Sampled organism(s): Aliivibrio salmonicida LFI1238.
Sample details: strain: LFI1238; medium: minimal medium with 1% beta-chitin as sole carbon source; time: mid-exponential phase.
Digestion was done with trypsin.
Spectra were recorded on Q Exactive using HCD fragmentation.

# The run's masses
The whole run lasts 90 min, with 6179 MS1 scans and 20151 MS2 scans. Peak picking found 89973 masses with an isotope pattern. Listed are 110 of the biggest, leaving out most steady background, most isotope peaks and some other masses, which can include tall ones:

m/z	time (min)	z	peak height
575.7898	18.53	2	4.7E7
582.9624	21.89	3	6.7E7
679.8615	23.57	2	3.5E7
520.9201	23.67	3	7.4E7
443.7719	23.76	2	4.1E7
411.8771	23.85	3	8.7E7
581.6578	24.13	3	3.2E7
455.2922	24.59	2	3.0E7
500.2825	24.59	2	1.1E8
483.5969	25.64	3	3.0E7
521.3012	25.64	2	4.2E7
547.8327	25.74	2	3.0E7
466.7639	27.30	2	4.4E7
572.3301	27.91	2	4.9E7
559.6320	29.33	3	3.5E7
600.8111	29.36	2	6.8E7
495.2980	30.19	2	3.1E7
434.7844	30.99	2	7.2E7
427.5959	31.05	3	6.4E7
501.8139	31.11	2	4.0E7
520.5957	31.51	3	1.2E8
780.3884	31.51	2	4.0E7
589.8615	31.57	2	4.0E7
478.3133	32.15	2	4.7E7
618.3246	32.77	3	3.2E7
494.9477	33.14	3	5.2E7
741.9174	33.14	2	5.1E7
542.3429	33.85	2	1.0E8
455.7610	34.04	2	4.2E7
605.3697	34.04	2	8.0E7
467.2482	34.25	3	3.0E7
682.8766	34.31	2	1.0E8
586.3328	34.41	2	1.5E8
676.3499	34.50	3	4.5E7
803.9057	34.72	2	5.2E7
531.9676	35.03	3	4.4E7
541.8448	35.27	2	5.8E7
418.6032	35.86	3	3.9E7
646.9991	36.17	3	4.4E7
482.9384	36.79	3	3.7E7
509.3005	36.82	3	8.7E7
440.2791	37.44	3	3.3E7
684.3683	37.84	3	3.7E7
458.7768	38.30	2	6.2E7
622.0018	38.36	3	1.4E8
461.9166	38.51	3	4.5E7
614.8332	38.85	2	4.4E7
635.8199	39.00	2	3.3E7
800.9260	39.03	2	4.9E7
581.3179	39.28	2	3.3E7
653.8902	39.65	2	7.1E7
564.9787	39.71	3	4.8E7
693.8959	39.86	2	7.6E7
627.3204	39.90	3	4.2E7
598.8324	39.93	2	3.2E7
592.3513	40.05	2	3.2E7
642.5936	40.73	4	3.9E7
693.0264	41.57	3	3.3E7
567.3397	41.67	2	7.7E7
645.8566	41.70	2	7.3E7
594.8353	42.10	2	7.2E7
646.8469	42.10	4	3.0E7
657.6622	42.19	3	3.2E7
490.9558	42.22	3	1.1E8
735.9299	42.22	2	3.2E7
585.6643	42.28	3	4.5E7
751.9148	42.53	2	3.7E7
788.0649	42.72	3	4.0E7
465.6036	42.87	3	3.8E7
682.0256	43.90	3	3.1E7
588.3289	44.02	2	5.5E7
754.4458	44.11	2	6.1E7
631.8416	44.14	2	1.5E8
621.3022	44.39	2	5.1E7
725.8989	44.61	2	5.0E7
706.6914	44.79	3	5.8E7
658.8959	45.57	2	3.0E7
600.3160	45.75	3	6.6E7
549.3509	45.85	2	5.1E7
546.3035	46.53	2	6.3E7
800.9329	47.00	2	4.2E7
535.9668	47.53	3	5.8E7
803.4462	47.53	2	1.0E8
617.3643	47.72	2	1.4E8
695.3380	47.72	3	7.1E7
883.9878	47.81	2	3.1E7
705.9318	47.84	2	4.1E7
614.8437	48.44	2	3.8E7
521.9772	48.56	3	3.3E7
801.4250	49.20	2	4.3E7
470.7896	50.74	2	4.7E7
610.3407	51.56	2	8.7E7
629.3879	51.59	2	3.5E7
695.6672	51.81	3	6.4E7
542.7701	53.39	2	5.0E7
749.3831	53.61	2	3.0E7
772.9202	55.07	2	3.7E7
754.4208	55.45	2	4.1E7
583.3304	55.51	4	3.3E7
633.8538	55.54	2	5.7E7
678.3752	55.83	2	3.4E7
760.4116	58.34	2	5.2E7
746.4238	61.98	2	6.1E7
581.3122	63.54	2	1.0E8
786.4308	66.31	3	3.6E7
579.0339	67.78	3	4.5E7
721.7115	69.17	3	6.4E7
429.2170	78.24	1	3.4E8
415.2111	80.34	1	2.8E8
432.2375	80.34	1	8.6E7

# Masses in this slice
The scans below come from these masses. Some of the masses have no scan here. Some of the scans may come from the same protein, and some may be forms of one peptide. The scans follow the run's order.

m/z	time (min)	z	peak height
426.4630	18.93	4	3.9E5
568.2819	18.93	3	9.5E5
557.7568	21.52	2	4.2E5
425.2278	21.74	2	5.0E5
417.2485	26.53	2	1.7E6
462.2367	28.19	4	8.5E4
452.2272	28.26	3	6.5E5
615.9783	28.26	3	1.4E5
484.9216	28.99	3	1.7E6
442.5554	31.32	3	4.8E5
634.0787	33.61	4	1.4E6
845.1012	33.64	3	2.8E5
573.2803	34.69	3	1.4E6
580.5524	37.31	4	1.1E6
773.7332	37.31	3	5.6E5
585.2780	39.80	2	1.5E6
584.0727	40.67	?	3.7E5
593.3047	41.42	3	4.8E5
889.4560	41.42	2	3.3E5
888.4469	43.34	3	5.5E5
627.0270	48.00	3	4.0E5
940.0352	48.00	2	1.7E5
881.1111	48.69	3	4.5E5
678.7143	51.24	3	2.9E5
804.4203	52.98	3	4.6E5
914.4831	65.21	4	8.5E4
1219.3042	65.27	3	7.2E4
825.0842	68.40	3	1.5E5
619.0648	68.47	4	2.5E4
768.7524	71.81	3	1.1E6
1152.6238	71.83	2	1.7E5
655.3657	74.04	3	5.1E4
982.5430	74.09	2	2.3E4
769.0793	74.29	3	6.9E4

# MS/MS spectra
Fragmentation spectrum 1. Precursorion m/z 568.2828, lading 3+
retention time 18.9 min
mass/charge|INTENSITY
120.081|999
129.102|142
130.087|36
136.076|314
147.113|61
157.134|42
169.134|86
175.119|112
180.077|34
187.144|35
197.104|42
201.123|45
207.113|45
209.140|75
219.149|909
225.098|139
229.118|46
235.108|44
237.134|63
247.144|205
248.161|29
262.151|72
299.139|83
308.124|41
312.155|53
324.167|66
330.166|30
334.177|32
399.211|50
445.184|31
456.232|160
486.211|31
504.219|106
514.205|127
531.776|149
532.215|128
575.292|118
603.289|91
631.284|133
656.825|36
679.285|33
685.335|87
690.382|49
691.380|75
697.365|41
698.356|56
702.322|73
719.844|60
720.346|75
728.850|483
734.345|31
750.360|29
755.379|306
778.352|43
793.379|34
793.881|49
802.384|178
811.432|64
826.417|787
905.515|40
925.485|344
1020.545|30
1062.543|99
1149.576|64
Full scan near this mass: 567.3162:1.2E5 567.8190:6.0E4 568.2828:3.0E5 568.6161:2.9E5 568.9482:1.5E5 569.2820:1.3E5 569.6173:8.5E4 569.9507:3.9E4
Ion assignments:
* 175.12 = y1+ +R
* 262.15 = y2+ +S
* 399.21 = y3+ +H
* 456.23 = y4+ +G
* 698.36 = y6+ +EL
* 755.38 = y7+ +G
* 826.42 = y8+ +A
* 925.49 = y9+ +V
* 1062.54 = y10+ +H
* 531.78 = y10++
* 1149.58 = y11+ +S
* 575.29 = y11++
* 656.83 = y12++ +Y
* 685.34 = y13++ +G
* 728.85 = y14++ +S
* 802.38 = y15++ +F
* 247.14 = b2+ +VF
* 334.18 = b3+ +S
* 778.35 = b7+
* 719.84 = y14-H2O++
* 793.38 = y15-H2O++
* 219.15 = a2+
* 750.36 = a7+
* 197.10 = internal-SH-CO
* 207.11 = internal-FS-CO
* 209.14 = internal-HV-CO
* 225.10 = internal-SH
* 235.11 = internal-FS
* 237.13 = internal-HV
* 308.12 = internal-SGY
* 324.17 = internal-SHV
* 445.18 = internal-GYSH
* 120.08 = immonium F
* 136.08 = immonium Y
* 720.35 = y14-H2O++ isotope
* 793.88 = y15-H2O++ isotope
Leading candidate: VFSGYSHVAGELGHSR
How sure: 0.99
Source protein: N-acetyl-D-glucosamine kinase (nagK, B6EKQ4)

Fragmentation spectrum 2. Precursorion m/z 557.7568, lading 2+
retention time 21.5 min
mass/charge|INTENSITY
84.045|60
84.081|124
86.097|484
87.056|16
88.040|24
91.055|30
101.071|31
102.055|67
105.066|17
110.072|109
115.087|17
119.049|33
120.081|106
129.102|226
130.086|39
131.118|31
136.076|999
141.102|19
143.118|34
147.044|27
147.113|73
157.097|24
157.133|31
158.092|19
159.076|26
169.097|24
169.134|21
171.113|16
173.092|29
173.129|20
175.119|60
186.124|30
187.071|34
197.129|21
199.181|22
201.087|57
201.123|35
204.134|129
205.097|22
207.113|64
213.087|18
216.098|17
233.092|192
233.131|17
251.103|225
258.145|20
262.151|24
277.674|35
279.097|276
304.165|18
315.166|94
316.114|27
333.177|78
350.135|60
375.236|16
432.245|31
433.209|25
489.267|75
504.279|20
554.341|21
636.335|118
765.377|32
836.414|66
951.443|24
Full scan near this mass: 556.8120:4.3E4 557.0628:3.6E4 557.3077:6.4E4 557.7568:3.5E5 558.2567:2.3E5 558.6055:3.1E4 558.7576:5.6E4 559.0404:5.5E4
Ion assignments:
* 147.11 = y1+ +K
* 204.13 = y2+ +G
* 333.18 = y3+ +E
* 432.25 = y4+ +V
* 489.27 = y5+ +G
* 636.34 = y6+ +F
* 765.38 = y7+ +E
* 836.41 = y8+ +A
* 951.44 = y9+ +D
* 279.10 = b2+ +YD
* 350.14 = b3+ +A
* 129.10 = y1-H2O+
* 130.09 = y1-NH3+
* 186.12 = y2-H2O+
* 315.17 = y3-H2O+
* 251.10 = a2+
* 157.10 = internal-GV
* 159.08 = internal-DA-CO
* 173.09 = internal-AE-CO
* 187.07 = internal-DA
* 201.09 = internal-AE
* 205.10 = internal-FG
* 304.17 = internal-FGV
* 316.11 = internal-DAE
* 433.21 = internal-EFGV
* 84.05 = immonium E-H2O
* 84.08 = immonium K-NH3
* 88.04 = immonium D
* 102.06 = immonium E
* 120.08 = immonium F
* 136.08 = immonium Y
Leading candidate: YDAEFGVEGK
How sure: 0.99
Source protein: N-acetyl-D-glucosamine kinase (nagK, B6EKQ4)

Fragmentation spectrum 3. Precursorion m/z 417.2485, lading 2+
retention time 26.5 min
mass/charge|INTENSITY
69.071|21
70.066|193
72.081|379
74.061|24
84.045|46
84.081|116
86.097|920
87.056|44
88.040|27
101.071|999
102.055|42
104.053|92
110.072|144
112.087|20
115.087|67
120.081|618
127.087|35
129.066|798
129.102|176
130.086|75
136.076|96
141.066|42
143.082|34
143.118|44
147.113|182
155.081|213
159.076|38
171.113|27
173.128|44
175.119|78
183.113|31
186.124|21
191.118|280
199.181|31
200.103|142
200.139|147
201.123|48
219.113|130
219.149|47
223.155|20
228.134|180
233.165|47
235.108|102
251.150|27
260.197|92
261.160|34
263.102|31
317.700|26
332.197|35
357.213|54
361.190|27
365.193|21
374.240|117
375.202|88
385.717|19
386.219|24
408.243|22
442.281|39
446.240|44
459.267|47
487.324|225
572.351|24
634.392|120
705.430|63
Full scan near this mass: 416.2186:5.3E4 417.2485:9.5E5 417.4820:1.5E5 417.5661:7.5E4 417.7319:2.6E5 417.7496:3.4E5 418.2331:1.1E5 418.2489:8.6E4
Ion assignments:
* 147.11 = y1+ +K
* 260.20 = y2+ +I
* 374.24 = y3+ +N
* 487.32 = y4+ +L
* 634.39 = y5+ +F
* 317.70 = y5++
* 705.43 = y6+ +A
* 129.07 = b2+ +GA
* 200.10 = b3+ +A
* 129.10 = y1-H2O+
* 130.09 = y1-NH3+
* 357.21 = y3-NH3+
* 101.07 = a2+
* 408.24 = parent-H2O++
* 115.09 = internal-AA-CO
* 143.08 = internal-AA
* 191.12 = internal-AF-CO
* 200.14 = internal-LN-CO
* 219.11 = internal-AF
* 228.13 = internal-LN
* 233.17 = internal-FL-CO
* 261.16 = internal-FL
* 332.20 = internal-AFL
* 375.20 = internal-FLN
* 446.24 = internal-AFLN
* 84.08 = immonium K-NH3
* 86.10 = immonium L/I
* 87.06 = immonium N
* 120.08 = immonium F
Leading candidate: GAAFLNIK
How sure: 0.99
Source protein: N-acetyl-D-glucosamine kinase (nagK, B6EKQ4)

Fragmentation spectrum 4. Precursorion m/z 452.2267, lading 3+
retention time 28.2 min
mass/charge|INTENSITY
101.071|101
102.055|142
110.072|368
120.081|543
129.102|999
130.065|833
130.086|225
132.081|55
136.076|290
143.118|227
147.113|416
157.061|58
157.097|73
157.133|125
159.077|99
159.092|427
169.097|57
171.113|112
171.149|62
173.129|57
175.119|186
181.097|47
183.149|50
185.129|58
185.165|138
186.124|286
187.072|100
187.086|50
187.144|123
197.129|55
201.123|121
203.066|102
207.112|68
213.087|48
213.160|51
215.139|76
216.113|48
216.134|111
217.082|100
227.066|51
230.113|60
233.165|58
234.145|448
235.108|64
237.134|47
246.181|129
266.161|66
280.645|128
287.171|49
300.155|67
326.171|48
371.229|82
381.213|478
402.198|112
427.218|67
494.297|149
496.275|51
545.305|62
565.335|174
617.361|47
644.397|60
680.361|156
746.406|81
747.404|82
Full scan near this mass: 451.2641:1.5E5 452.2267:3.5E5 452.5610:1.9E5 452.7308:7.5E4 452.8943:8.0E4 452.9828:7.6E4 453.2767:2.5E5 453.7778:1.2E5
Ion assignments:
* 147.11 = y1+ +K
* 234.15 = y2+ +S
* 381.21 = y3+ +F
* 494.30 = y4+ +I
* 565.34 = y5+ +A
* 680.36 = y6+ +D
* 186.12 = b2+ +GK
* 287.17 = b3+ +T
* 402.20 = b4+ +D
* 129.10 = y1-H2O+
* 130.09 = y1-NH3+
* 216.13 = y2-H2O+
* 169.10 = b2-NH3+
* 300.16 = internal-DAI
* 120.08 = immonium F
* 159.09 = immonium W
Leading candidate: GKTDWSDAIFSK
How sure: 0.99
Source protein: Cytochrome c (VSAL_II0462, B6ER86)

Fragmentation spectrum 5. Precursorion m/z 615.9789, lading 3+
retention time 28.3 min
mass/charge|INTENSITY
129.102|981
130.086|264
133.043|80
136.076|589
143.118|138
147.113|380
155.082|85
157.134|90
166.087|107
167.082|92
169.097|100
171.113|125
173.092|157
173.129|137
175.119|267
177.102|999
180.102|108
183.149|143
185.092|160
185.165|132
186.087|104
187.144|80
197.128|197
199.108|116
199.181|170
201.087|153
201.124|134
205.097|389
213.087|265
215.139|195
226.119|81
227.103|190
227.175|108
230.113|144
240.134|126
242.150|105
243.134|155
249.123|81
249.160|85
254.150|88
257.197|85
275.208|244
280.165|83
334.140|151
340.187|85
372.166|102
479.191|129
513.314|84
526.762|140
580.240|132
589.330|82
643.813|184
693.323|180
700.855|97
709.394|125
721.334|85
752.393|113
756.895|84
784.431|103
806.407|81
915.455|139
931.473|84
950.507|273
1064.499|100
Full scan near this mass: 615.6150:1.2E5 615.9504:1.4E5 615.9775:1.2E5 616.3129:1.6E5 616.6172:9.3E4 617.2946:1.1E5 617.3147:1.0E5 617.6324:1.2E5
Ion assignments:
* 147.11 = y1+ +K
* 275.21 = y2+ +K
* 589.33 = y5+ +GQE
* 752.39 = y6+ +Y
* 915.46 = y7+ +Y
* 526.76 = y8++ +H
* 643.81 = y10++ +YA
* 756.90 = y12++ +LL
* 205.10 = b2+ +GF
* 334.14 = b3+ +E
* 931.47 = b8+
* 129.10 = y1-H2O+
* 130.09 = y1-NH3+
* 257.20 = y2-H2O+
* 177.10 = a2+
* 372.17 = internal-YAH
* 136.08 = immonium Y
Leading candidate: GFELLYAHYYGQEKK
How sure: 0.99
Source protein: N-acetyl-D-glucosamine kinase (nagK, B6EKQ4)

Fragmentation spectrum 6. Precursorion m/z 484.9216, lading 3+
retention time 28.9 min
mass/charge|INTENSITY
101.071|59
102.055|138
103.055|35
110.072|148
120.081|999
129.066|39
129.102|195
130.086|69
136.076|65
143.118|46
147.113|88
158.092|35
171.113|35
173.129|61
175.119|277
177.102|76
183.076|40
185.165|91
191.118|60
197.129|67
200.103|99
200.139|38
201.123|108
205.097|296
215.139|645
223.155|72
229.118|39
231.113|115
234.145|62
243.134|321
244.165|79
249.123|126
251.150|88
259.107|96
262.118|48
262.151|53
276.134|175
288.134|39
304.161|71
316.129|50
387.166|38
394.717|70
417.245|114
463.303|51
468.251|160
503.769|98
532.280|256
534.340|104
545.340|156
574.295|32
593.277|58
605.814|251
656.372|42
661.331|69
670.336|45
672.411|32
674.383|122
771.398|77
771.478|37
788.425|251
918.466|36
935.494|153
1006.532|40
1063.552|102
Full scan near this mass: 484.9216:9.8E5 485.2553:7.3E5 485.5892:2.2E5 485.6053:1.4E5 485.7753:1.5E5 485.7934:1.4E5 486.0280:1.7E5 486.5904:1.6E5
Ion assignments:
* 175.12 = y1+ +R
* 304.16 = y2+ +E
* 417.25 = y3+ +L
* 545.34 = y4+ +K
* 674.38 = y5+ +E
* 788.43 = y6+ +N
* 394.72 = y6++
* 935.49 = y7+ +F
* 468.25 = y7++
* 1006.53 = y8+ +A
* 503.77 = y8++
* 1063.55 = y9+ +G
* 532.28 = y9++
* 605.81 = y10++ +F
* 670.34 = y11++ +E
* 243.13 = b2+ +IE
* 158.09 = y1-NH3+
* 656.37 = y5-H2O+
* 771.40 = y6-NH3+
* 918.47 = y7-NH3+
* 661.33 = y11-H2O++
* 215.14 = a2+
* 101.07 = internal-GA-CO
* 129.07 = internal-GA
* 177.10 = internal-FG-CO
* 205.10 = internal-FG
* 262.12 = internal-FN
* 276.13 = internal-FGA
* 102.06 = immonium E
* 120.08 = immonium F
Leading candidate: IEFGAFNEKLER
How sure: 0.99
Source protein: N-acetyl-D-glucosamine kinase (nagK, B6EKQ4)

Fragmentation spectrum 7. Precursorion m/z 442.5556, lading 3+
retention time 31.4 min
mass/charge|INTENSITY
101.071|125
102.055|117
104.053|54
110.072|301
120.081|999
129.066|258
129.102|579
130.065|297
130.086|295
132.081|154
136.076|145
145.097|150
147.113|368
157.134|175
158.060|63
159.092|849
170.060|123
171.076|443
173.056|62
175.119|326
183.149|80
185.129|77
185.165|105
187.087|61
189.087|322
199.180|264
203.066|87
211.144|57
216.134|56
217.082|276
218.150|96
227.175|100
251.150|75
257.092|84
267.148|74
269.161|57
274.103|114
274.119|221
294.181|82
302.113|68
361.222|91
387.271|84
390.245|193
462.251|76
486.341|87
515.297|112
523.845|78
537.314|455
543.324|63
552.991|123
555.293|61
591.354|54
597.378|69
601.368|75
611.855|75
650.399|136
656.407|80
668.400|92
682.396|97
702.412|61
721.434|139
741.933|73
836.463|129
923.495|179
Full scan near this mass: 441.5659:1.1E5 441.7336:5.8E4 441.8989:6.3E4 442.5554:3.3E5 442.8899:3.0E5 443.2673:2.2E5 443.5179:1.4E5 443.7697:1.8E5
Ion assignments:
* 175.12 = y1+ +R
* 390.25 = y3+ +SK
* 537.31 = y4+ +F
* 269.16 = y4++
* 650.40 = y5+ +I
* 721.43 = y6+ +A
* 361.22 = y6++
* 836.46 = y7+ +D
* 923.50 = y8+ +S
* 462.25 = y8++
* 555.29 = y9++ +W
* 217.08 = b2+ +TD
* 189.09 = a2+
* 274.10 = internal-SDA
* 120.08 = immonium F
* 159.09 = immonium W
Leading candidate: TDWSDAIFSKR
How sure: 0.99
Source protein: Cytochrome c (VSAL_II0462, B6ER86)
Likely interfering peptide: SKPLSITDVVLR/3 at m/z 443.27, with b2+ 216.13, y3+ 387.27, y4+ 486.34, y5+ 601.37, y6+ 702.41

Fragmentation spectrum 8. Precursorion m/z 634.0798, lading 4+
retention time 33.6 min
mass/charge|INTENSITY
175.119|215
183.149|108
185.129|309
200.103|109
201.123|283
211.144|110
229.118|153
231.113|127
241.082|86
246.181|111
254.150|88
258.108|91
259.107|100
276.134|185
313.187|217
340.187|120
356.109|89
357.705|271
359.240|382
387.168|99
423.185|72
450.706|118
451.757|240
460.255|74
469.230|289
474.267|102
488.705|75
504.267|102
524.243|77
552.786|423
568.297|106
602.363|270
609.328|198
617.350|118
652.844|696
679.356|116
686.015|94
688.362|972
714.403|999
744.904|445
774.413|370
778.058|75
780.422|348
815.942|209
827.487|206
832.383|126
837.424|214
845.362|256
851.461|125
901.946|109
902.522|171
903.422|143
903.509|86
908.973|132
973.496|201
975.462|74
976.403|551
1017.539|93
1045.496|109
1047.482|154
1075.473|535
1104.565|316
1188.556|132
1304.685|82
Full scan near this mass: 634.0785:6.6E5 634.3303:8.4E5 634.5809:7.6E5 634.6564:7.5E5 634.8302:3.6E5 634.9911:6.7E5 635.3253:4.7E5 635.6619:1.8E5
Ion assignments:
* 175.12 = y1+ +R
* 359.24 = y3+ +AI
* 474.27 = y4+ +D
* 602.36 = y5+ +K
* 774.41 = y7+ +GD
* 451.76 = y8++ +K
* 1017.54 = y9+ +D
* 1104.57 = y10+ +S
* 552.79 = y10++
* 609.33 = y11++ +I
* 1304.69 = y12+ +S
* 652.84 = y12++
* 688.36 = y13++ +A
* 744.90 = y14++ +L
* 780.42 = y15++ +A
* 815.94 = y16++ +A
* 851.46 = y17++ +A
* 973.50 = y19++ +ED
* 185.13 = b2+ +LA
* 313.19 = b3+ +Q
* 460.26 = b4+ +F
* 832.38 = b7+ +QED
* 903.42 = b8+ +A
* 1045.50 = b10+ +AA
* 679.36 = y13-H2O++
* 200.10 = internal-AQ
* 201.12 = internal-SI
* 258.11 = internal-QE
* 276.13 = internal-QF
Leading candidate: LAQFQEDAAALASISDKGDKDAIR
How sure: 0.99
Source protein: Cytochrome c (VSAL_II0462, B6ER86)
Likely interfering peptide: VEESRDEMVLPLEEVK/3 at m/z 634.66, with b2+ 229.12, y2+ 246.18, y4+ 504.27, y5+ 617.35, y6+ 714.40, y7+ 827.49, b7+ 845.36, b8+ 976.40, b9+ 1075.47, b10+ 1188.56

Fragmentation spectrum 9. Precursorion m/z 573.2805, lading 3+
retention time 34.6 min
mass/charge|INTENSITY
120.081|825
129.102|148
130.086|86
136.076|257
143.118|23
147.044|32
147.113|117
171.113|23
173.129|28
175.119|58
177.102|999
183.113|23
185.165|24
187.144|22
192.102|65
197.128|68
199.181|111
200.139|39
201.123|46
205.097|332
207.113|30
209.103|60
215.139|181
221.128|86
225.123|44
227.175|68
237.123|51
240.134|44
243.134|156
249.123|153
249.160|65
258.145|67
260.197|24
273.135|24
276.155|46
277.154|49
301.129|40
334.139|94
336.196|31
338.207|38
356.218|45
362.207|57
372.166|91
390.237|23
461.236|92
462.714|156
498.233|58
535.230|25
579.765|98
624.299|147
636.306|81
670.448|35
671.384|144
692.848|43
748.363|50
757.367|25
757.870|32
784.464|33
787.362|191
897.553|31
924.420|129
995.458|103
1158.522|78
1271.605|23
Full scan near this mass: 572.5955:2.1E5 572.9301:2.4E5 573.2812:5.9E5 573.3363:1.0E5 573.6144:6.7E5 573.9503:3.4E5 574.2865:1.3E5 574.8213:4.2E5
Compared with scan 5, the neutral mass is about 128.10 Da lighter. The peaks in common include that scan's b2+, b3+ and y1+. Shifted by that mass, divided by the ion's charge: that scan's y5+ to 461.24 (y4+ here), y6+ to 624.30 (y5+ here), y7+ to 787.36 (y6+ here), y8++ to 462.71 (y7++ here), y10++ to 579.77 (y9++ here).
Ion assignments:
* 147.11 = y1+ +K
* 276.16 = y2+ +E
* 461.24 = y4+ +GQ
* 624.30 = y5+ +Y
* 787.36 = y6+ +Y
* 924.42 = y7+ +H
* 462.71 = y7++
* 995.46 = y8+ +A
* 498.23 = y8++
* 1158.52 = y9+ +Y
* 579.77 = y9++
* 1271.61 = y10+ +L
* 636.31 = y10++
* 692.85 = y11++ +L
* 757.37 = y12++ +E
* 205.10 = b2+ +GF
* 334.14 = b3+ +E
* 129.10 = y1-H2O+
* 130.09 = y1-NH3+
* 258.15 = y2-H2O+
* 748.36 = y12-H2O++
* 177.10 = a2+
* 199.18 = internal-LL-CO
* 209.10 = internal-AH
* 215.14 = internal-EL-CO
* 225.12 = internal-EL-H2O
* 227.18 = internal-LL
* 243.13 = internal-EL
* 249.16 = internal-LY-CO
* 273.14 = internal-HY-CO
* 277.15 = internal-LY
* 301.13 = internal-HY
* 338.21 = internal-ELL-H2O
* 356.22 = internal-ELL
* 372.17 = internal-YAH
* 390.24 = internal-LLY
* 535.23 = internal-YAHY
* 120.08 = immonium F
* 136.08 = immonium Y
* 757.87 = y12++ isotope
Leading candidate: GFELLYAHYYGQEK
How sure: 0.99
Source protein: N-acetyl-D-glucosamine kinase (nagK, B6EKQ4)

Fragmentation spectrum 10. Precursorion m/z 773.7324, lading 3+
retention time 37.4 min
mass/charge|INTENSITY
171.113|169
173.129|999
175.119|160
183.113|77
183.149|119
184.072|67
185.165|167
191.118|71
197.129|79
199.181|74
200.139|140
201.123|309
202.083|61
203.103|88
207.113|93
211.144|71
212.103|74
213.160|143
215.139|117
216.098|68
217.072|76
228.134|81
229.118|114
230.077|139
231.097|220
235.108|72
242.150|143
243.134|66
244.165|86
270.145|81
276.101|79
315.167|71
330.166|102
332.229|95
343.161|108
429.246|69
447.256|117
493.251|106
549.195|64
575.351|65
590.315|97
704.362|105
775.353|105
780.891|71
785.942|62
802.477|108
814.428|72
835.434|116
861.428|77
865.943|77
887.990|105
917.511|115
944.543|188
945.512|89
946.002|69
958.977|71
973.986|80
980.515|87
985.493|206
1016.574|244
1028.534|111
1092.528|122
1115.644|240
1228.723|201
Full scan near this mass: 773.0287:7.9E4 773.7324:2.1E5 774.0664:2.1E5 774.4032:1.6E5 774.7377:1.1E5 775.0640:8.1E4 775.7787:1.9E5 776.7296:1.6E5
Ion assignments:
* 332.23 = y3+ +GKK
* 447.26 = y4+ +D
* 575.35 = y5+ +K
* 802.48 = y7+ +NL
* 917.51 = y8+ +D
* 1016.57 = y9+ +V
* 1115.64 = y10+ +V
* 1228.72 = y11+ +L
* 785.94 = y14++ +NDI
* 887.99 = y16++ +GF
* 201.12 = b2+ +SL
* 315.17 = b3+ +N
* 429.25 = y4-H2O+
* 183.11 = b2-H2O+
* 173.13 = a2+
* 343.16 = internal-LND
Leading candidate: SLNDNGFNDILVVDNLKDGKK picked at isotope +1
How sure: 0.90
Source protein: ADP-L-glycero-D-manno-heptose-6-epimerase (hldD, B6EPB6)

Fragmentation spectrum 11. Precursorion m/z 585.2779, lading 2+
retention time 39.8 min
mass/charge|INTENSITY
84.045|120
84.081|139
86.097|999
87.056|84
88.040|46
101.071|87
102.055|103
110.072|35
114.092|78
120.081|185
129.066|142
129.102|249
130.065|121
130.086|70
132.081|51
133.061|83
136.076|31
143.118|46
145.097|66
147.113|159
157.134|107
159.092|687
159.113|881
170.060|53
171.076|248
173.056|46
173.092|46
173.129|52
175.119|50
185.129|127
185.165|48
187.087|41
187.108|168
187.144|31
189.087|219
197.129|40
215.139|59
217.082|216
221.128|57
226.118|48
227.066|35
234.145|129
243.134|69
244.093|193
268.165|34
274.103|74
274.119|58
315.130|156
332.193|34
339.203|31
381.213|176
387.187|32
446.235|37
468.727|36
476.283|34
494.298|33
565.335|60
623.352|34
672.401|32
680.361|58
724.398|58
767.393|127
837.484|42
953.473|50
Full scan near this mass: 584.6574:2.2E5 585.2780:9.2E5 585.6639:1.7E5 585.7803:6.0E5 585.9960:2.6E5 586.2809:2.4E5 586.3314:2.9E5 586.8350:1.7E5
Compared with scan 7, this peptide measures about 156.10 Da lighter. The peaks in common include scan 7's b2+. Moved by the same mass: scan 7's y3+ to 234.15 (y2+ here), y4+ to 381.21 (y3+ here), y5+ to 494.30 (y4+ here), y6+ to 565.34 (y5+ here), y7+ to 680.36 (y6+ here).
Ion assignments:
* 147.11 = y1+ +K
* 234.15 = y2+ +S
* 381.21 = y3+ +F
* 494.30 = y4+ +I
* 565.34 = y5+ +A
* 680.36 = y6+ +D
* 767.39 = y7+ +S
* 953.47 = y8+ +W
* 217.08 = b2+ +TD
* 129.10 = y1-H2O+
* 130.09 = y1-NH3+
* 476.28 = y4-H2O+
* 468.73 = y8-NH3++
* 189.09 = a2+
* 157.13 = internal-AI-CO
* 185.13 = internal-AI
* 274.10 = internal-SDA
* 274.12 = internal-WS
* 387.19 = internal-SDAI
* 84.08 = immonium K-NH3
* 86.10 = immonium L/I
* 88.04 = immonium D
* 120.08 = immonium F
* 159.09 = immonium W
Leading candidate: TDWSDAIFSK
How sure: 0.99
Source protein: Cytochrome c (VSAL_II0462, B6ER86)

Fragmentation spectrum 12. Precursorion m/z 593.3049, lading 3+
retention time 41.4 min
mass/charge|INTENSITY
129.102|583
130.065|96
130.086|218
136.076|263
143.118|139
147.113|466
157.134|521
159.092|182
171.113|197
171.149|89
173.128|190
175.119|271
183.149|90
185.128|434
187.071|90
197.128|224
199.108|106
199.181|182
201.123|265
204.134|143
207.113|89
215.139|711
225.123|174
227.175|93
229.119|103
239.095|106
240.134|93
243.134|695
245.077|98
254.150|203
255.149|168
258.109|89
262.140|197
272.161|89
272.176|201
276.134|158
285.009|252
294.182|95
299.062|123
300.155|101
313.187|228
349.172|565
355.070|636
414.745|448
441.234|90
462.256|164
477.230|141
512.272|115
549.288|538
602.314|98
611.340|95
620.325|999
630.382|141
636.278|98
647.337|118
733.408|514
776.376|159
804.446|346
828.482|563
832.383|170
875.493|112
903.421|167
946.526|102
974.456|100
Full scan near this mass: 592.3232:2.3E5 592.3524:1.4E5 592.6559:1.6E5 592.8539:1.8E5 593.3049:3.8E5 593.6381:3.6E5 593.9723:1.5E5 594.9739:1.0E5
Against scan 8, this peptide measures about 755.40 Da lighter. Recurring here: that scan's b2+, b3+, b7+ and b8+. Moved by the same mass: scan 8's y9+ to 262.14 (y2+ here), y10+ to 349.17 (y3+ here), y12+ to 549.29 (y5+ here).
Ion assignments:
* 147.11 = y1+ +K
* 262.14 = y2+ +D
* 349.17 = y3+ +S
* 462.26 = y4+ +I
* 549.29 = y5+ +S
* 620.33 = y6+ +A
* 733.41 = y7+ +L
* 804.45 = y8+ +A
* 946.53 = y10+ +AA
* 185.13 = b2+ +LA
* 313.19 = b3+ +Q
* 832.38 = b7+
* 903.42 = b8+ +A
* 974.46 = b9+ +A
* 129.10 = y1-H2O+
* 130.09 = y1-NH3+
* 602.31 = y6-H2O+
* 157.13 = a2+
* 254.15 = internal-LAS-H2O
* 258.11 = internal-DAA
* 272.16 = internal-LAS
Leading candidate: LAQFQEDAAALASISDK
How sure: 0.99
Source protein: Cytochrome c (VSAL_II0462, B6ER86)

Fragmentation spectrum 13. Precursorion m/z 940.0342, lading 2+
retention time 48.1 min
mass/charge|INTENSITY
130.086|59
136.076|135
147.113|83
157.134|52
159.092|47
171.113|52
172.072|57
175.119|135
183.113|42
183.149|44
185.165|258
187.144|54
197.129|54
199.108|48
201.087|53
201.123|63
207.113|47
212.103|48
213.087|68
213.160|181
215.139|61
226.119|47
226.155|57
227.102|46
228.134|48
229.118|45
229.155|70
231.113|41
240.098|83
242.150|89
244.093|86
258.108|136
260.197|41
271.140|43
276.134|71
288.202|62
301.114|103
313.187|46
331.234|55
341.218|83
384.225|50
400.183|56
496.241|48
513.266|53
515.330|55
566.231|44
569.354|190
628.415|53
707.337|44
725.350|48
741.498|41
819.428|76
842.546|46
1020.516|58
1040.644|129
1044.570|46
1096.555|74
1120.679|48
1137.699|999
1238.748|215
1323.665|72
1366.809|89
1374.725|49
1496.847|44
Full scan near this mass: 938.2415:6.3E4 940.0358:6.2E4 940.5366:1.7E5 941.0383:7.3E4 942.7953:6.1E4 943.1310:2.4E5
Ion assignments:
* 175.12 = y1+ +R
* 288.20 = y2+ +L
* 515.33 = y4+ +NI
* 628.42 = y5+ +I
* 741.50 = y6+ +L
* 842.55 = y7+ +T
* 1040.64 = y9+ +PT
* 1137.70 = y10+ +P
* 569.35 = y10++
* 1238.75 = y11+ +T
* 1366.81 = y12+ +Q
* 213.16 = b2+ +IV
* 384.23 = b4+ +GN
* 513.27 = b5+ +E
* 1120.68 = y10-NH3+
* 496.24 = b5-NH3+
* 725.35 = b7-NH3+
* 185.17 = a2+
* 171.11 = internal-TP-CO
* 172.07 = internal-GN
* 187.14 = internal-TL-CO
* 197.13 = internal-TL-H2O
* 199.11 = internal-TP
* 215.14 = internal-TL
* 228.13 = internal-IN
* 240.10 = internal-EQ-H2O
* 244.09 = internal-NE
* 258.11 = internal-EQ
* 271.14 = internal-VGN
* 301.11 = internal-GNE
* 341.22 = internal-LIN
* 400.18 = internal-VGNE
Leading candidate: IVGNEQTPPTTLINILR
How sure: 0.99
Source protein: Lipoprotein (VSAL_I1595, B6ELW2)

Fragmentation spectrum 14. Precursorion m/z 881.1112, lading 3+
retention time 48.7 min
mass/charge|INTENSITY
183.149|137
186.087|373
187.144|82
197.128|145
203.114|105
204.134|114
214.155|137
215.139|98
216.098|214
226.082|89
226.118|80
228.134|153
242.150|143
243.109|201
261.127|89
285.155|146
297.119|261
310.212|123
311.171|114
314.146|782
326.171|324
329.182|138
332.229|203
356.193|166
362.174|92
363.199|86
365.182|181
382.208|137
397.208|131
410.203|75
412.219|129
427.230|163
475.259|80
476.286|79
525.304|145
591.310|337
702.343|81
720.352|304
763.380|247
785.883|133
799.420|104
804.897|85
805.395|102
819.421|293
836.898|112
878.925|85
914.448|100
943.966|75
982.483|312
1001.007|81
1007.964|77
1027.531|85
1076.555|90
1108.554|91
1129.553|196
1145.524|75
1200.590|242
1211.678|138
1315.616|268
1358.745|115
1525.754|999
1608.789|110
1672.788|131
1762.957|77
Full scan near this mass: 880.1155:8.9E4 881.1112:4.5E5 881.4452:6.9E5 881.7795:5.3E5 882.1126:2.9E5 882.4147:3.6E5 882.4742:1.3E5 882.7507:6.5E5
Ion assignments:
* 204.13 = y2+ +GK
* 332.23 = y3+ +K
* 591.31 = y6+ +GSD
* 720.35 = y7+ +E
* 819.42 = y8+ +V
* 982.48 = y9+ +Y
* 1129.55 = y10+ +F
* 1200.59 = y11+ +A
* 1315.62 = y12+ +D
* 1525.75 = y14+ +PL
* 763.38 = y14++
* 1672.79 = y15+ +M(ox)
* 836.90 = y15++
* 943.97 = y17++ +TL
* 186.09 = b2+ +AN
* 314.15 = b3+ +Q
* 427.23 = b4+ +L
* 702.34 = y7-H2O+
* 1608.79 = y15-CH4SO+
* 804.90 = y15-CH4SO++
* 297.12 = b3-NH3+
* 410.20 = b4-NH3+
* 187.14 = internal-LT-CO
* 197.13 = internal-LT-H2O
* 214.16 = internal-QL-CO
* 215.14 = internal-LT
* 216.10 = internal-SQ
* 242.15 = internal-QL
* 243.11 = internal-NQ
* 261.13 = internal-LM(ox)
* 311.17 = internal-QLS-H2O
* 326.17 = internal-PLD
* 329.18 = internal-QLS
* 356.19 = internal-NQL
* 362.17 = internal-TLM(ox)
* 397.21 = internal-PLDA
* 475.26 = internal-LTLM(ox)
* 805.40 = y15-CH4SO++ isotope
Leading candidate: ANQLSQLTLM(ox)PLDAFYVEGSDKGK
How sure: 0.99
Source protein: Cytochrome c (VSAL_II0462, B6ER86)

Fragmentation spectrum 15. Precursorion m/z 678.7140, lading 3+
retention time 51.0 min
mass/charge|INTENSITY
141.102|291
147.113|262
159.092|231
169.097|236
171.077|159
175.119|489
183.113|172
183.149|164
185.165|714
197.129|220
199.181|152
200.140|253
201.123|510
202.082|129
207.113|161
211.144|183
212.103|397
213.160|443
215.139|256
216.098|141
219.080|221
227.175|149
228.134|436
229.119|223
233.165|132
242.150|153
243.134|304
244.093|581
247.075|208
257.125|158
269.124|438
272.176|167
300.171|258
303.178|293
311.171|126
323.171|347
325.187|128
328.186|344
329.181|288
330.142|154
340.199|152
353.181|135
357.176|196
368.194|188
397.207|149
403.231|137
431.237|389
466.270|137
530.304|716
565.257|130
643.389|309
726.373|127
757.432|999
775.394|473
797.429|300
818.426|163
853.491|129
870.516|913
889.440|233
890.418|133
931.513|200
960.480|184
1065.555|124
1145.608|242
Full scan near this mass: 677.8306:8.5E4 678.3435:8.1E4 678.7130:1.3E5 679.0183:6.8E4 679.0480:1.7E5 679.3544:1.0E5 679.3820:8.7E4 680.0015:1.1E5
Ion assignments:
* 175.12 = y1+ +R
* 303.18 = y3+ +GA
* 431.24 = y4+ +Q
* 530.30 = y5+ +V
* 643.39 = y6+ +L
* 757.43 = y7+ +N
* 870.52 = y8+ +I
* 300.17 = b2+ +LW
* 797.43 = b7+
* 1065.56 = b10+ +PNG
* 853.49 = y8-NH3+
* 272.18 = a2+
* 242.15 = internal-AGL
* 257.13 = internal-QAG
* 269.12 = internal-PNG
* 325.19 = internal-LPN
* 368.19 = internal-PNGV
* 159.09 = immonium W
Leading candidate: LWQQAGLPNGVINLVQGAR
How sure: 0.99
Source protein: N-succinylglutamate 5-semialdehyde dehydrogenase (astD, B6EML5)

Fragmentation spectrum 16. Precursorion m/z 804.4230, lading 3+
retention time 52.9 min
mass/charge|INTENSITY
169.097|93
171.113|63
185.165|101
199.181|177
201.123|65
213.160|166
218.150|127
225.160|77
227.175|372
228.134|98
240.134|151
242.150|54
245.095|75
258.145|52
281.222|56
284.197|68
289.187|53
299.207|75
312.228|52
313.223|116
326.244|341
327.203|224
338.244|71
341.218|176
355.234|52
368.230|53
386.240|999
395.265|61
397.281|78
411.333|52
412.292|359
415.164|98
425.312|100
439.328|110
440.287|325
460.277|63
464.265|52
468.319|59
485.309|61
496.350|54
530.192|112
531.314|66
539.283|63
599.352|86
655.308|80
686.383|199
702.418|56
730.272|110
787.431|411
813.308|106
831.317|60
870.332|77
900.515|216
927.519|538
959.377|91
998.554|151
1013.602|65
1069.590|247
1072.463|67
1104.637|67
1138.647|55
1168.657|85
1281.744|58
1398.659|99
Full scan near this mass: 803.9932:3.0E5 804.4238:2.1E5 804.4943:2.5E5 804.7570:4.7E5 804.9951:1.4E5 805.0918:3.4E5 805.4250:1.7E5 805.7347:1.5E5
Ion assignments:
* 218.15 = y2+ +AK
* 289.19 = y3+ +A
* 386.24 = y4+ +P
* 485.31 = y5+ +V
* 599.35 = y6+ +N
* 686.38 = y7+ +S
* 787.43 = y8+ +T
* 900.52 = y9+ +L
* 1013.60 = y10+ +L
* 327.20 = b4+
* 440.29 = b5+ +I
* 1398.66 = b15+
* 201.12 = y2-NH3+
* 368.23 = y4-H2O+
* 299.21 = a4+
* 412.29 = a5+
* 228.13 = internal-GLG
* 240.13 = internal-PAA
* 242.15 = internal-GAL
* 284.20 = internal-LGI
* 341.22 = internal-GLGI
* 355.23 = internal-GALL
* 415.16 = internal-PGME
* 530.19 = internal-PGMED
Leading candidate: VGLGIPGMEDAETGALLTSNVPAAK
How sure: 0.90
Source protein: N-acetyl-D-glucosamine kinase (nagK, B6EKQ4)
Likely interfering peptide: ILVLVAAPEGIAALEK/2 at m/z 803.99, with b2+ 227.18, b3+ 326.24, b4+ 439.33, y4+ 460.28, y5+ 531.31, y9+ 927.52, y10+ 998.55, y11+ 1069.59, y12+ 1168.66, y13+ 1281.74

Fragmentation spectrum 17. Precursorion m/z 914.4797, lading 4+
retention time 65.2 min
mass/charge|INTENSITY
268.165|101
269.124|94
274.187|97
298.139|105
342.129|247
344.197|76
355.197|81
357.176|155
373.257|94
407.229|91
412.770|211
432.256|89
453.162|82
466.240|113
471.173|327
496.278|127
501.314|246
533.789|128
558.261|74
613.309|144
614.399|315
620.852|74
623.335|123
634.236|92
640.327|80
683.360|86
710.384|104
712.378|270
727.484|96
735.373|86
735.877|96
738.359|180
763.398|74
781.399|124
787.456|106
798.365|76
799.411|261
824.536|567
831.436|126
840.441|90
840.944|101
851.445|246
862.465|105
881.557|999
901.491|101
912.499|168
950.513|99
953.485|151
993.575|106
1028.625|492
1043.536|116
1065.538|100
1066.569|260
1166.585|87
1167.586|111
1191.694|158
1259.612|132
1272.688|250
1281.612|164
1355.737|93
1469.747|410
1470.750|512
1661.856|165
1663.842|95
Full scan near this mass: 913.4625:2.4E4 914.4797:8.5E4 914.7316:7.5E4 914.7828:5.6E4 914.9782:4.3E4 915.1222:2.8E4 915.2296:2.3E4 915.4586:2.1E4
Ion assignments:
* 274.19 = y2+ +VR
* 373.26 = y3+ +V
* 501.31 = y4+ +Q
* 614.40 = y5+ +L
* 727.48 = y6+ +L
* 824.54 = y7+ +P
* 412.77 = y7++
* 881.56 = y8+ +G
* 1028.63 = y9+ +F
* 1191.69 = y10+ +Y
* 1661.86 = y14+
* 831.44 = y14++
* 466.24 = b5+
* 613.31 = b6+ +F
* 712.38 = b7+ +V
* 799.41 = b8+ +S
* 953.49 = b10+ +PG
* 1066.57 = b11+ +I
* 533.79 = b11++
* 683.36 = b14++ +IDA
* 840.44 = b17++ +TNV
* 1167.59 = b23++
* 781.40 = b8-H2O+
* 268.17 = internal-PGI
* 342.13 = internal-PDE
* 355.20 = internal-SPGI
* 471.17 = internal-PDEE
* 496.28 = internal-PGIID
* 634.24 = internal-PDEEY
* 840.94 = b17++ isotope
Leading candidate: SLGHAFVSPGIIDATNVAELPDEEYFGPLLQVVR picked at isotope +1
How sure: 0.99
Source protein: N-succinylglutamate 5-semialdehyde dehydrogenase (astD, B6EML5)

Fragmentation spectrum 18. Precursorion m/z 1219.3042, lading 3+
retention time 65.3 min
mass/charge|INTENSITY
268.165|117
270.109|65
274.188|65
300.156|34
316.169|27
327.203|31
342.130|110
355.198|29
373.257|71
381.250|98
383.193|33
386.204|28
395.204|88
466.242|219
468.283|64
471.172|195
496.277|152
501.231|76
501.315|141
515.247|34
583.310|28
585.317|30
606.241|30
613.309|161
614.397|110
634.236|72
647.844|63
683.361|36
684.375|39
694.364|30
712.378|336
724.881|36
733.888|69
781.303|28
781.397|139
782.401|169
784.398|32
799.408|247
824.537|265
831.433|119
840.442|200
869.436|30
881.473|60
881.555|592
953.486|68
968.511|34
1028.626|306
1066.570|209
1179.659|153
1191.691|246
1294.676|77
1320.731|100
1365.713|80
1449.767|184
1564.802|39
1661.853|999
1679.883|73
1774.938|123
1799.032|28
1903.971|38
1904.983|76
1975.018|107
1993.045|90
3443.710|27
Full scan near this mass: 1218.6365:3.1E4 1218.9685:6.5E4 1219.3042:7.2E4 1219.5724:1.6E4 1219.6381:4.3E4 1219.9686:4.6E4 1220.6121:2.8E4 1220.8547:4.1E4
Ion assignments:
* 274.19 = y2+ +VR
* 373.26 = y3+ +V
* 501.32 = y4+ +Q
* 614.40 = y5+ +L
* 824.54 = y7+ +PL
* 881.56 = y8+ +G
* 1028.63 = y9+ +F
* 1191.69 = y10+ +Y
* 1320.73 = y11+ +E
* 1449.77 = y12+ +E
* 1564.80 = y13+ +D
* 1661.85 = y14+ +P
* 831.43 = y14++
* 1774.94 = y15+ +L
* 1903.97 = y16+ +E
* 1975.02 = y17+ +A
* 395.20 = b4+
* 466.24 = b5+ +A
* 613.31 = b6+ +F
* 712.38 = b7+ +V
* 799.41 = b8+ +S
* 953.49 = b10+ +PG
* 1066.57 = b11+ +I
* 1179.66 = b12+ +I
* 1294.68 = b13+ +D
* 647.84 = b13++
* 1365.71 = b14+ +A
* 683.36 = b14++
* 733.89 = b15++ +T
* 1679.88 = b17+ +NV
* 840.44 = b17++
* 1993.05 = b20+ +AEL
* 694.36 = b7-H2O+
* 781.40 = b8-H2O+
* 724.88 = b15-H2O++
* 782.40 = b16-NH3++
* 585.32 = a6+
* 268.17 = internal-PGI
* 300.16 = internal-IDA
* 327.20 = internal-QVV
* 342.13 = internal-PDE
* 355.20 = internal-SPGI
* 381.25 = internal-PGII
* 386.20 = internal-ATNV
* 471.17 = internal-PDEE
* 496.28 = internal-PGIID
* 634.24 = internal-PDEEY
* 781.30 = internal-PDEEYF
* 1904.98 = y16+ isotope
Leading candidate: SLGHAFVSPGIIDATNVAELPDEEYFGPLLQVVR picked at isotope +2
How sure: 0.99
Source protein: N-succinylglutamate 5-semialdehyde dehydrogenase (astD, B6EML5)

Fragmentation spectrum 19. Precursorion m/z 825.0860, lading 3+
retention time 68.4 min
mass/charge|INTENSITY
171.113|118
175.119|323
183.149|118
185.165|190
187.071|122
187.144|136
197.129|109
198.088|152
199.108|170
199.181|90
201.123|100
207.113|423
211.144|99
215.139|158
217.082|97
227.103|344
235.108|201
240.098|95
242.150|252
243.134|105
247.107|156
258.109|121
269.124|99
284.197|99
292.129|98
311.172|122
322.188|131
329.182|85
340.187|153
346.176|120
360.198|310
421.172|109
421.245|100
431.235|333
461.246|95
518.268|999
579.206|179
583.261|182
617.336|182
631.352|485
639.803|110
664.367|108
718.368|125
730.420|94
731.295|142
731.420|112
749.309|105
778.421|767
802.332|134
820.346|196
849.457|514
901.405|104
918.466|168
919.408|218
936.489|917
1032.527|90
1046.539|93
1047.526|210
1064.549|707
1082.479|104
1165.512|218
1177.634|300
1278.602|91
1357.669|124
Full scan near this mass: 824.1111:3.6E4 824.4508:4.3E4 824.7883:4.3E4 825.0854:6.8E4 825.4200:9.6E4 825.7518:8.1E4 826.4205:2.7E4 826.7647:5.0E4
Ion assignments:
* 175.12 = y1+ +R
* 360.20 = y3+ +GQ
* 431.24 = y4+ +A
* 518.27 = y5+ +S
* 631.35 = y6+ +I
* 778.42 = y7+ +F
* 849.46 = y8+ +A
* 936.49 = y9+ +S
* 1064.55 = y10+ +Q
* 1177.63 = y11+ +I
* 235.11 = b2+ +SF
* 292.13 = b3+ +G
* 421.17 = b4+ +E
* 749.31 = b7+ +QEA
* 820.35 = b8+ +A
* 919.41 = b9+ +V
* 1082.48 = b10+ +Y
* 1046.54 = y10-H2O+
* 1047.53 = y10-NH3+
* 731.30 = b7-H2O+
* 802.33 = b8-H2O+
* 901.41 = b9-H2O+
* 1165.51 = b11-H2O+
* 1278.60 = b12-H2O+
* 207.11 = a2+
* 171.11 = internal-AV
* 187.07 = internal-GE
* 187.14 = internal-TI-CO
* 197.13 = internal-TI-H2O
* 201.12 = internal-IS
* 215.14 = internal-TI
* 240.10 = internal-EQ-H2O
* 242.15 = internal-IQ
* 258.11 = internal-EQ
* 311.17 = internal-IQS-H2O
* 329.18 = internal-IQS
Leading candidate: SFGEQEAAVYTIIQSAFISAGQR
How sure: 0.99
Source protein: N-succinylglutamate 5-semialdehyde dehydrogenase (astD, B6EML5)

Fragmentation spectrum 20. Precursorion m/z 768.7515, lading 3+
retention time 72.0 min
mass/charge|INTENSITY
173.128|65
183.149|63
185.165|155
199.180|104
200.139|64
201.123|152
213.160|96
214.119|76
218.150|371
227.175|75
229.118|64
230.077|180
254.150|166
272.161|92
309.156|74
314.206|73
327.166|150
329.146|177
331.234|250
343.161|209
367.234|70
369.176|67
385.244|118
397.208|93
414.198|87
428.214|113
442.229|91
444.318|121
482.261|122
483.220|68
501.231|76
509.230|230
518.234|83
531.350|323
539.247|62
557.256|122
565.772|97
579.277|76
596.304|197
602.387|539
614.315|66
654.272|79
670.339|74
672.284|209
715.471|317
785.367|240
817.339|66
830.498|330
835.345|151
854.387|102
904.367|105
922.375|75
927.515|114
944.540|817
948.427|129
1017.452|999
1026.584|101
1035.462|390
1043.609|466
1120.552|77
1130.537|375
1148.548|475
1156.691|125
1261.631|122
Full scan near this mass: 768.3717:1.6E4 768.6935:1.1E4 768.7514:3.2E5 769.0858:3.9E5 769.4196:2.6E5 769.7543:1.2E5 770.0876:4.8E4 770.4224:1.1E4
Ion assignments:
* 218.15 = y2+ +AK
* 331.23 = y3+ +I
* 444.32 = y4+ +L
* 531.35 = y5+ +S
* 602.39 = y6+ +A
* 715.47 = y7+ +I
* 830.50 = y8+ +D
* 944.54 = y9+ +N
* 1043.61 = y10+ +V
* 1156.69 = y11+ +L
* 670.34 = b6+
* 785.37 = b7+ +D
* 948.43 = b8+ +Y
* 1035.46 = b9+ +S
* 1148.55 = b10+ +L
* 1261.63 = b11+ +L
* 200.14 = y2-H2O+
* 201.12 = y2-NH3+
* 314.21 = y3-NH3+
* 927.52 = y9-NH3+
* 1026.58 = y10-NH3+
* 1017.45 = b9-H2O+
* 1130.54 = b10-H2O+
* 183.15 = a2+
* 1120.55 = a10+
* 185.17 = internal-LV-CO
* 199.18 = internal-LL-CO
* 213.16 = internal-LV
* 214.12 = internal-VN
* 227.18 = internal-LL
* 229.12 = internal-DI
* 230.08 = internal-ND
* 254.15 = internal-IAS-H2O
* 272.16 = internal-IAS
* 309.16 = internal-PTQ-H2O
* 327.17 = internal-PTQ
* 329.15 = internal-VND
* 343.16 = internal-NDI
* 385.24 = internal-IASL
* 414.20 = internal-NDIA
* 428.21 = internal-PTQT
* 442.23 = internal-LVND
* 557.26 = internal-PTQTE
* 672.28 = internal-PTQTED
Leading candidate: IPTQTEDYSLLVNDIASLIAK
How sure: 0.99
Source protein: N-acetyl-D-glucosamine kinase (nagK, B6EKQ4)

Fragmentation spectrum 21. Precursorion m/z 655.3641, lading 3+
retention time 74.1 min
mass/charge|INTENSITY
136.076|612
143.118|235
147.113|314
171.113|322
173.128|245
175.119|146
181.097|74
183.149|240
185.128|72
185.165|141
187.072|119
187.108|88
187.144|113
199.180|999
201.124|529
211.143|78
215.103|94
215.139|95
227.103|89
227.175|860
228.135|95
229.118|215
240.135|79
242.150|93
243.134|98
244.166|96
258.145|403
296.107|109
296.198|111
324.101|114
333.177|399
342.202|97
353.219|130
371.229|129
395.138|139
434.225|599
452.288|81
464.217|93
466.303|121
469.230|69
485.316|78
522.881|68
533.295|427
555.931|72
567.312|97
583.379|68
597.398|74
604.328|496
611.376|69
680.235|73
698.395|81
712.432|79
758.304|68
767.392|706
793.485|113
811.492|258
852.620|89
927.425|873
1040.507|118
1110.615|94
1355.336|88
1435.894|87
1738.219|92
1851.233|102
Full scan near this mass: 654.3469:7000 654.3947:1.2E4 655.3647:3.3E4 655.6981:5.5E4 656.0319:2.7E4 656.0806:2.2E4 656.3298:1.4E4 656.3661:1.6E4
Ion assignments:
* 147.11 = y1+ +K
* 333.18 = y3+ +GE
* 434.23 = y4+ +T
* 533.30 = y5+ +V
* 604.33 = y6+ +A
* 767.39 = y7+ +Y
* 927.43 = y8+ +C(cam)
* 464.22 = y8++
* 1040.51 = y9+ +I
* 227.18 = b2+ +IL
* 597.40 = b6+
* 811.49 = b8+ +VD
* 258.15 = y2-H2O+
* 296.20 = b3-H2O+
* 466.30 = b5-H2O+
* 793.49 = b8-H2O+
* 199.18 = a2+
* 143.12 = internal-LG-CO
* 171.11 = internal-LG
* 173.13 = internal-LS-CO
* 187.07 = internal-GE
* 187.11 = internal-VD-CO
* 201.12 = internal-LS
* 215.10 = internal-VD
* 229.12 = internal-DL
* 296.11 = internal-C(cam)Y-CO
* 324.10 = internal-C(cam)Y
* 342.20 = internal-DLI
* 371.23 = internal-LSLG
* 395.14 = internal-C(cam)YA
* 136.08 = immonium Y
Leading candidate: ILSLGIVDLIC(cam)YAVTGEK
How sure: 0.90
Other candidates: ILSGLIVDLIC(cam)YAVTGEK, probability 0.05
The peaks leave doubt about the order of one residue pair.
Source protein: Lipoprotein (VSAL_I1595, B6ELW2)

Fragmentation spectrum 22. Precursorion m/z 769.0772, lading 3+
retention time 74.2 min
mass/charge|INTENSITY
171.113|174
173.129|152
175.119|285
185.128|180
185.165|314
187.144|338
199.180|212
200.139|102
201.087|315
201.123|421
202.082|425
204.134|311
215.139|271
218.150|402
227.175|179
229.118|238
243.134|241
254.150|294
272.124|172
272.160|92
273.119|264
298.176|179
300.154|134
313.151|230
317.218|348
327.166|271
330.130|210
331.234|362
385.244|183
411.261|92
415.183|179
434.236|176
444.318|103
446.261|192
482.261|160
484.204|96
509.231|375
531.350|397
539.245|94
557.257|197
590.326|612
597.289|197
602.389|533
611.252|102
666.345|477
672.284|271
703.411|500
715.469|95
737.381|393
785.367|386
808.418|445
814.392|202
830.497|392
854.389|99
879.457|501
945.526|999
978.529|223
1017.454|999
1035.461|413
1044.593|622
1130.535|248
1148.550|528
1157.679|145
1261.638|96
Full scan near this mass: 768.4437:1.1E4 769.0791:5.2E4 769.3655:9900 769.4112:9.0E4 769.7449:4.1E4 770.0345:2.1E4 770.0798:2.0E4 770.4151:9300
Relative to scan 20, the neutral mass is about 0.98 Da heavier. The peaks in common include that scan's b11+, y2+, y3+, y4+, y5+, y6+, y7+ and y8+. Shifted by that mass: that scan's y9+ to 945.53, y10+ to 1044.59, y11+ to 1157.68.
Ion assignments:
* 218.15 = y2+ +AK
* 331.23 = y3+ +I
* 444.32 = y4+ +L
* 531.35 = y5+ +S
* 602.39 = y6+ +A
* 715.47 = y7+ +I
* 830.50 = y8+ +D
* 945.53 = y9+ +N(deam)
* 1044.59 = y10+ +V
* 1157.68 = y11+ +L
* 785.37 = b7+
* 1035.46 = b9+ +YS
* 1148.55 = b10+ +L
* 1261.64 = b11+ +L
* 200.14 = y2-H2O+
* 201.12 = y2-NH3+
* 1017.45 = b9-H2O+
* 1130.54 = b10-H2O+
* 254.15 = internal-IAS-H2O
* 272.16 = internal-IAS
* 300.15 = internal-DIA
* 327.17 = internal-PTQ
* 330.13 = internal-VN(deam)D
* 385.24 = internal-IASL
* 415.18 = internal-N(deam)DIA
* 557.26 = internal-PTQTE
* 672.28 = internal-PTQTED
Leading candidate: IPTQTEDYSLLVN(deam)DIASLIAK
How sure: 0.98
Source protein: N-acetyl-D-glucosamine kinase (nagK, B6EKQ4)

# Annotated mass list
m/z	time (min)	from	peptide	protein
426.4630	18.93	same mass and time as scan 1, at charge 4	VFSGYSHVAGELGHSR	nagK
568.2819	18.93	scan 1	VFSGYSHVAGELGHSR	nagK
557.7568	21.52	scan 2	YDAEFGVEGK	nagK
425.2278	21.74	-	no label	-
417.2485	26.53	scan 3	GAAFLNIK	nagK
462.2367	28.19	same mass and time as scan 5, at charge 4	GFELLYAHYYGQEKK	nagK
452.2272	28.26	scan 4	GKTDWSDAIFSK	Cytochrome c (B6ER86)
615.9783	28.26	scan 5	GFELLYAHYYGQEKK	nagK
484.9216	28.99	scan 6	IEFGAFNEKLER	nagK
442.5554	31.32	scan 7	TDWSDAIFSKR	Cytochrome c (B6ER86)
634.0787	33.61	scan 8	LAQFQEDAAALASISDKGDKDAIR	Cytochrome c (B6ER86)
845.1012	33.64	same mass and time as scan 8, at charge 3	LAQFQEDAAALASISDKGDKDAIR	Cytochrome c (B6ER86)
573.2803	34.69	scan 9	GFELLYAHYYGQEK	nagK
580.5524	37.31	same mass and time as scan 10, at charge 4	SLNDNGFNDILVVDNLKDGKK picked at isotope +1	hldD
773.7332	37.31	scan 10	SLNDNGFNDILVVDNLKDGKK picked at isotope +1	hldD
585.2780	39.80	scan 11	TDWSDAIFSK	Cytochrome c (B6ER86)
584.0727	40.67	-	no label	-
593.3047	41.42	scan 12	LAQFQEDAAALASISDK	Cytochrome c (B6ER86)
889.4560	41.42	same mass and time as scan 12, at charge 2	LAQFQEDAAALASISDK	Cytochrome c (B6ER86)
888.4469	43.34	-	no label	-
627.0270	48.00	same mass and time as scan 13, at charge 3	IVGNEQTPPTTLINILR	Lipoprotein (B6ELW2)
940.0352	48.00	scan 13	IVGNEQTPPTTLINILR	Lipoprotein (B6ELW2)
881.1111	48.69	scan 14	ANQLSQLTLM(ox)PLDAFYVEGSDKGK	Cytochrome c (B6ER86)
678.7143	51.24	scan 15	LWQQAGLPNGVINLVQGAR	astD
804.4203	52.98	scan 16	VGLGIPGMEDAETGALLTSNVPAAK	nagK
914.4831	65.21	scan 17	SLGHAFVSPGIIDATNVAELPDEEYFGPLLQVVR picked at isotope +1	astD
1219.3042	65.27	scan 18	SLGHAFVSPGIIDATNVAELPDEEYFGPLLQVVR picked at isotope +2	astD
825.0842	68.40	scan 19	SFGEQEAAVYTIIQSAFISAGQR	astD
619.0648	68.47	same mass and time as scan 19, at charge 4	SFGEQEAAVYTIIQSAFISAGQR	astD
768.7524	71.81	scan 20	IPTQTEDYSLLVNDIASLIAK	nagK
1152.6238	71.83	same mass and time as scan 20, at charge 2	IPTQTEDYSLLVNDIASLIAK	nagK
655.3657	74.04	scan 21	ILSLGIVDLIC(cam)YAVTGEK	Lipoprotein (B6ELW2)
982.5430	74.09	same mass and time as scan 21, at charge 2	ILSLGIVDLIC(cam)YAVTGEK	Lipoprotein (B6ELW2)
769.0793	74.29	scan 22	IPTQTEDYSLLVN(deam)DIASLIAK	nagK

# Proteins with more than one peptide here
- Scans 1, 2, 3, 5, 6, 9, 16, 20 and 22: 8 peptides of N-acetyl-D-glucosamine kinase (nagK, B6EKQ4). These scans cover residues 12-23, 29-84, 144-159, 193-207 and 295-302 of its 302 residues.
- Scans 4, 7, 8, 11, 12 and 14: 6 peptides of Cytochrome c (VSAL_II0462, B6ER86). These scans cover residues 58-94 and 112-135 of its 155 residues.
- Scans 13 and 21: 2 peptides of Lipoprotein (VSAL_I1595, B6ELW2). These scans cover residues 194-211 and 290-306 of its 336 residues.
- Scans 15, 17, 18 and 19: 3 peptides of N-succinylglutamate 5-semialdehyde dehydrogenase (astD, B6EML5). These scans cover residues 183-201, 255-277 and 351-384 of its 485 residues.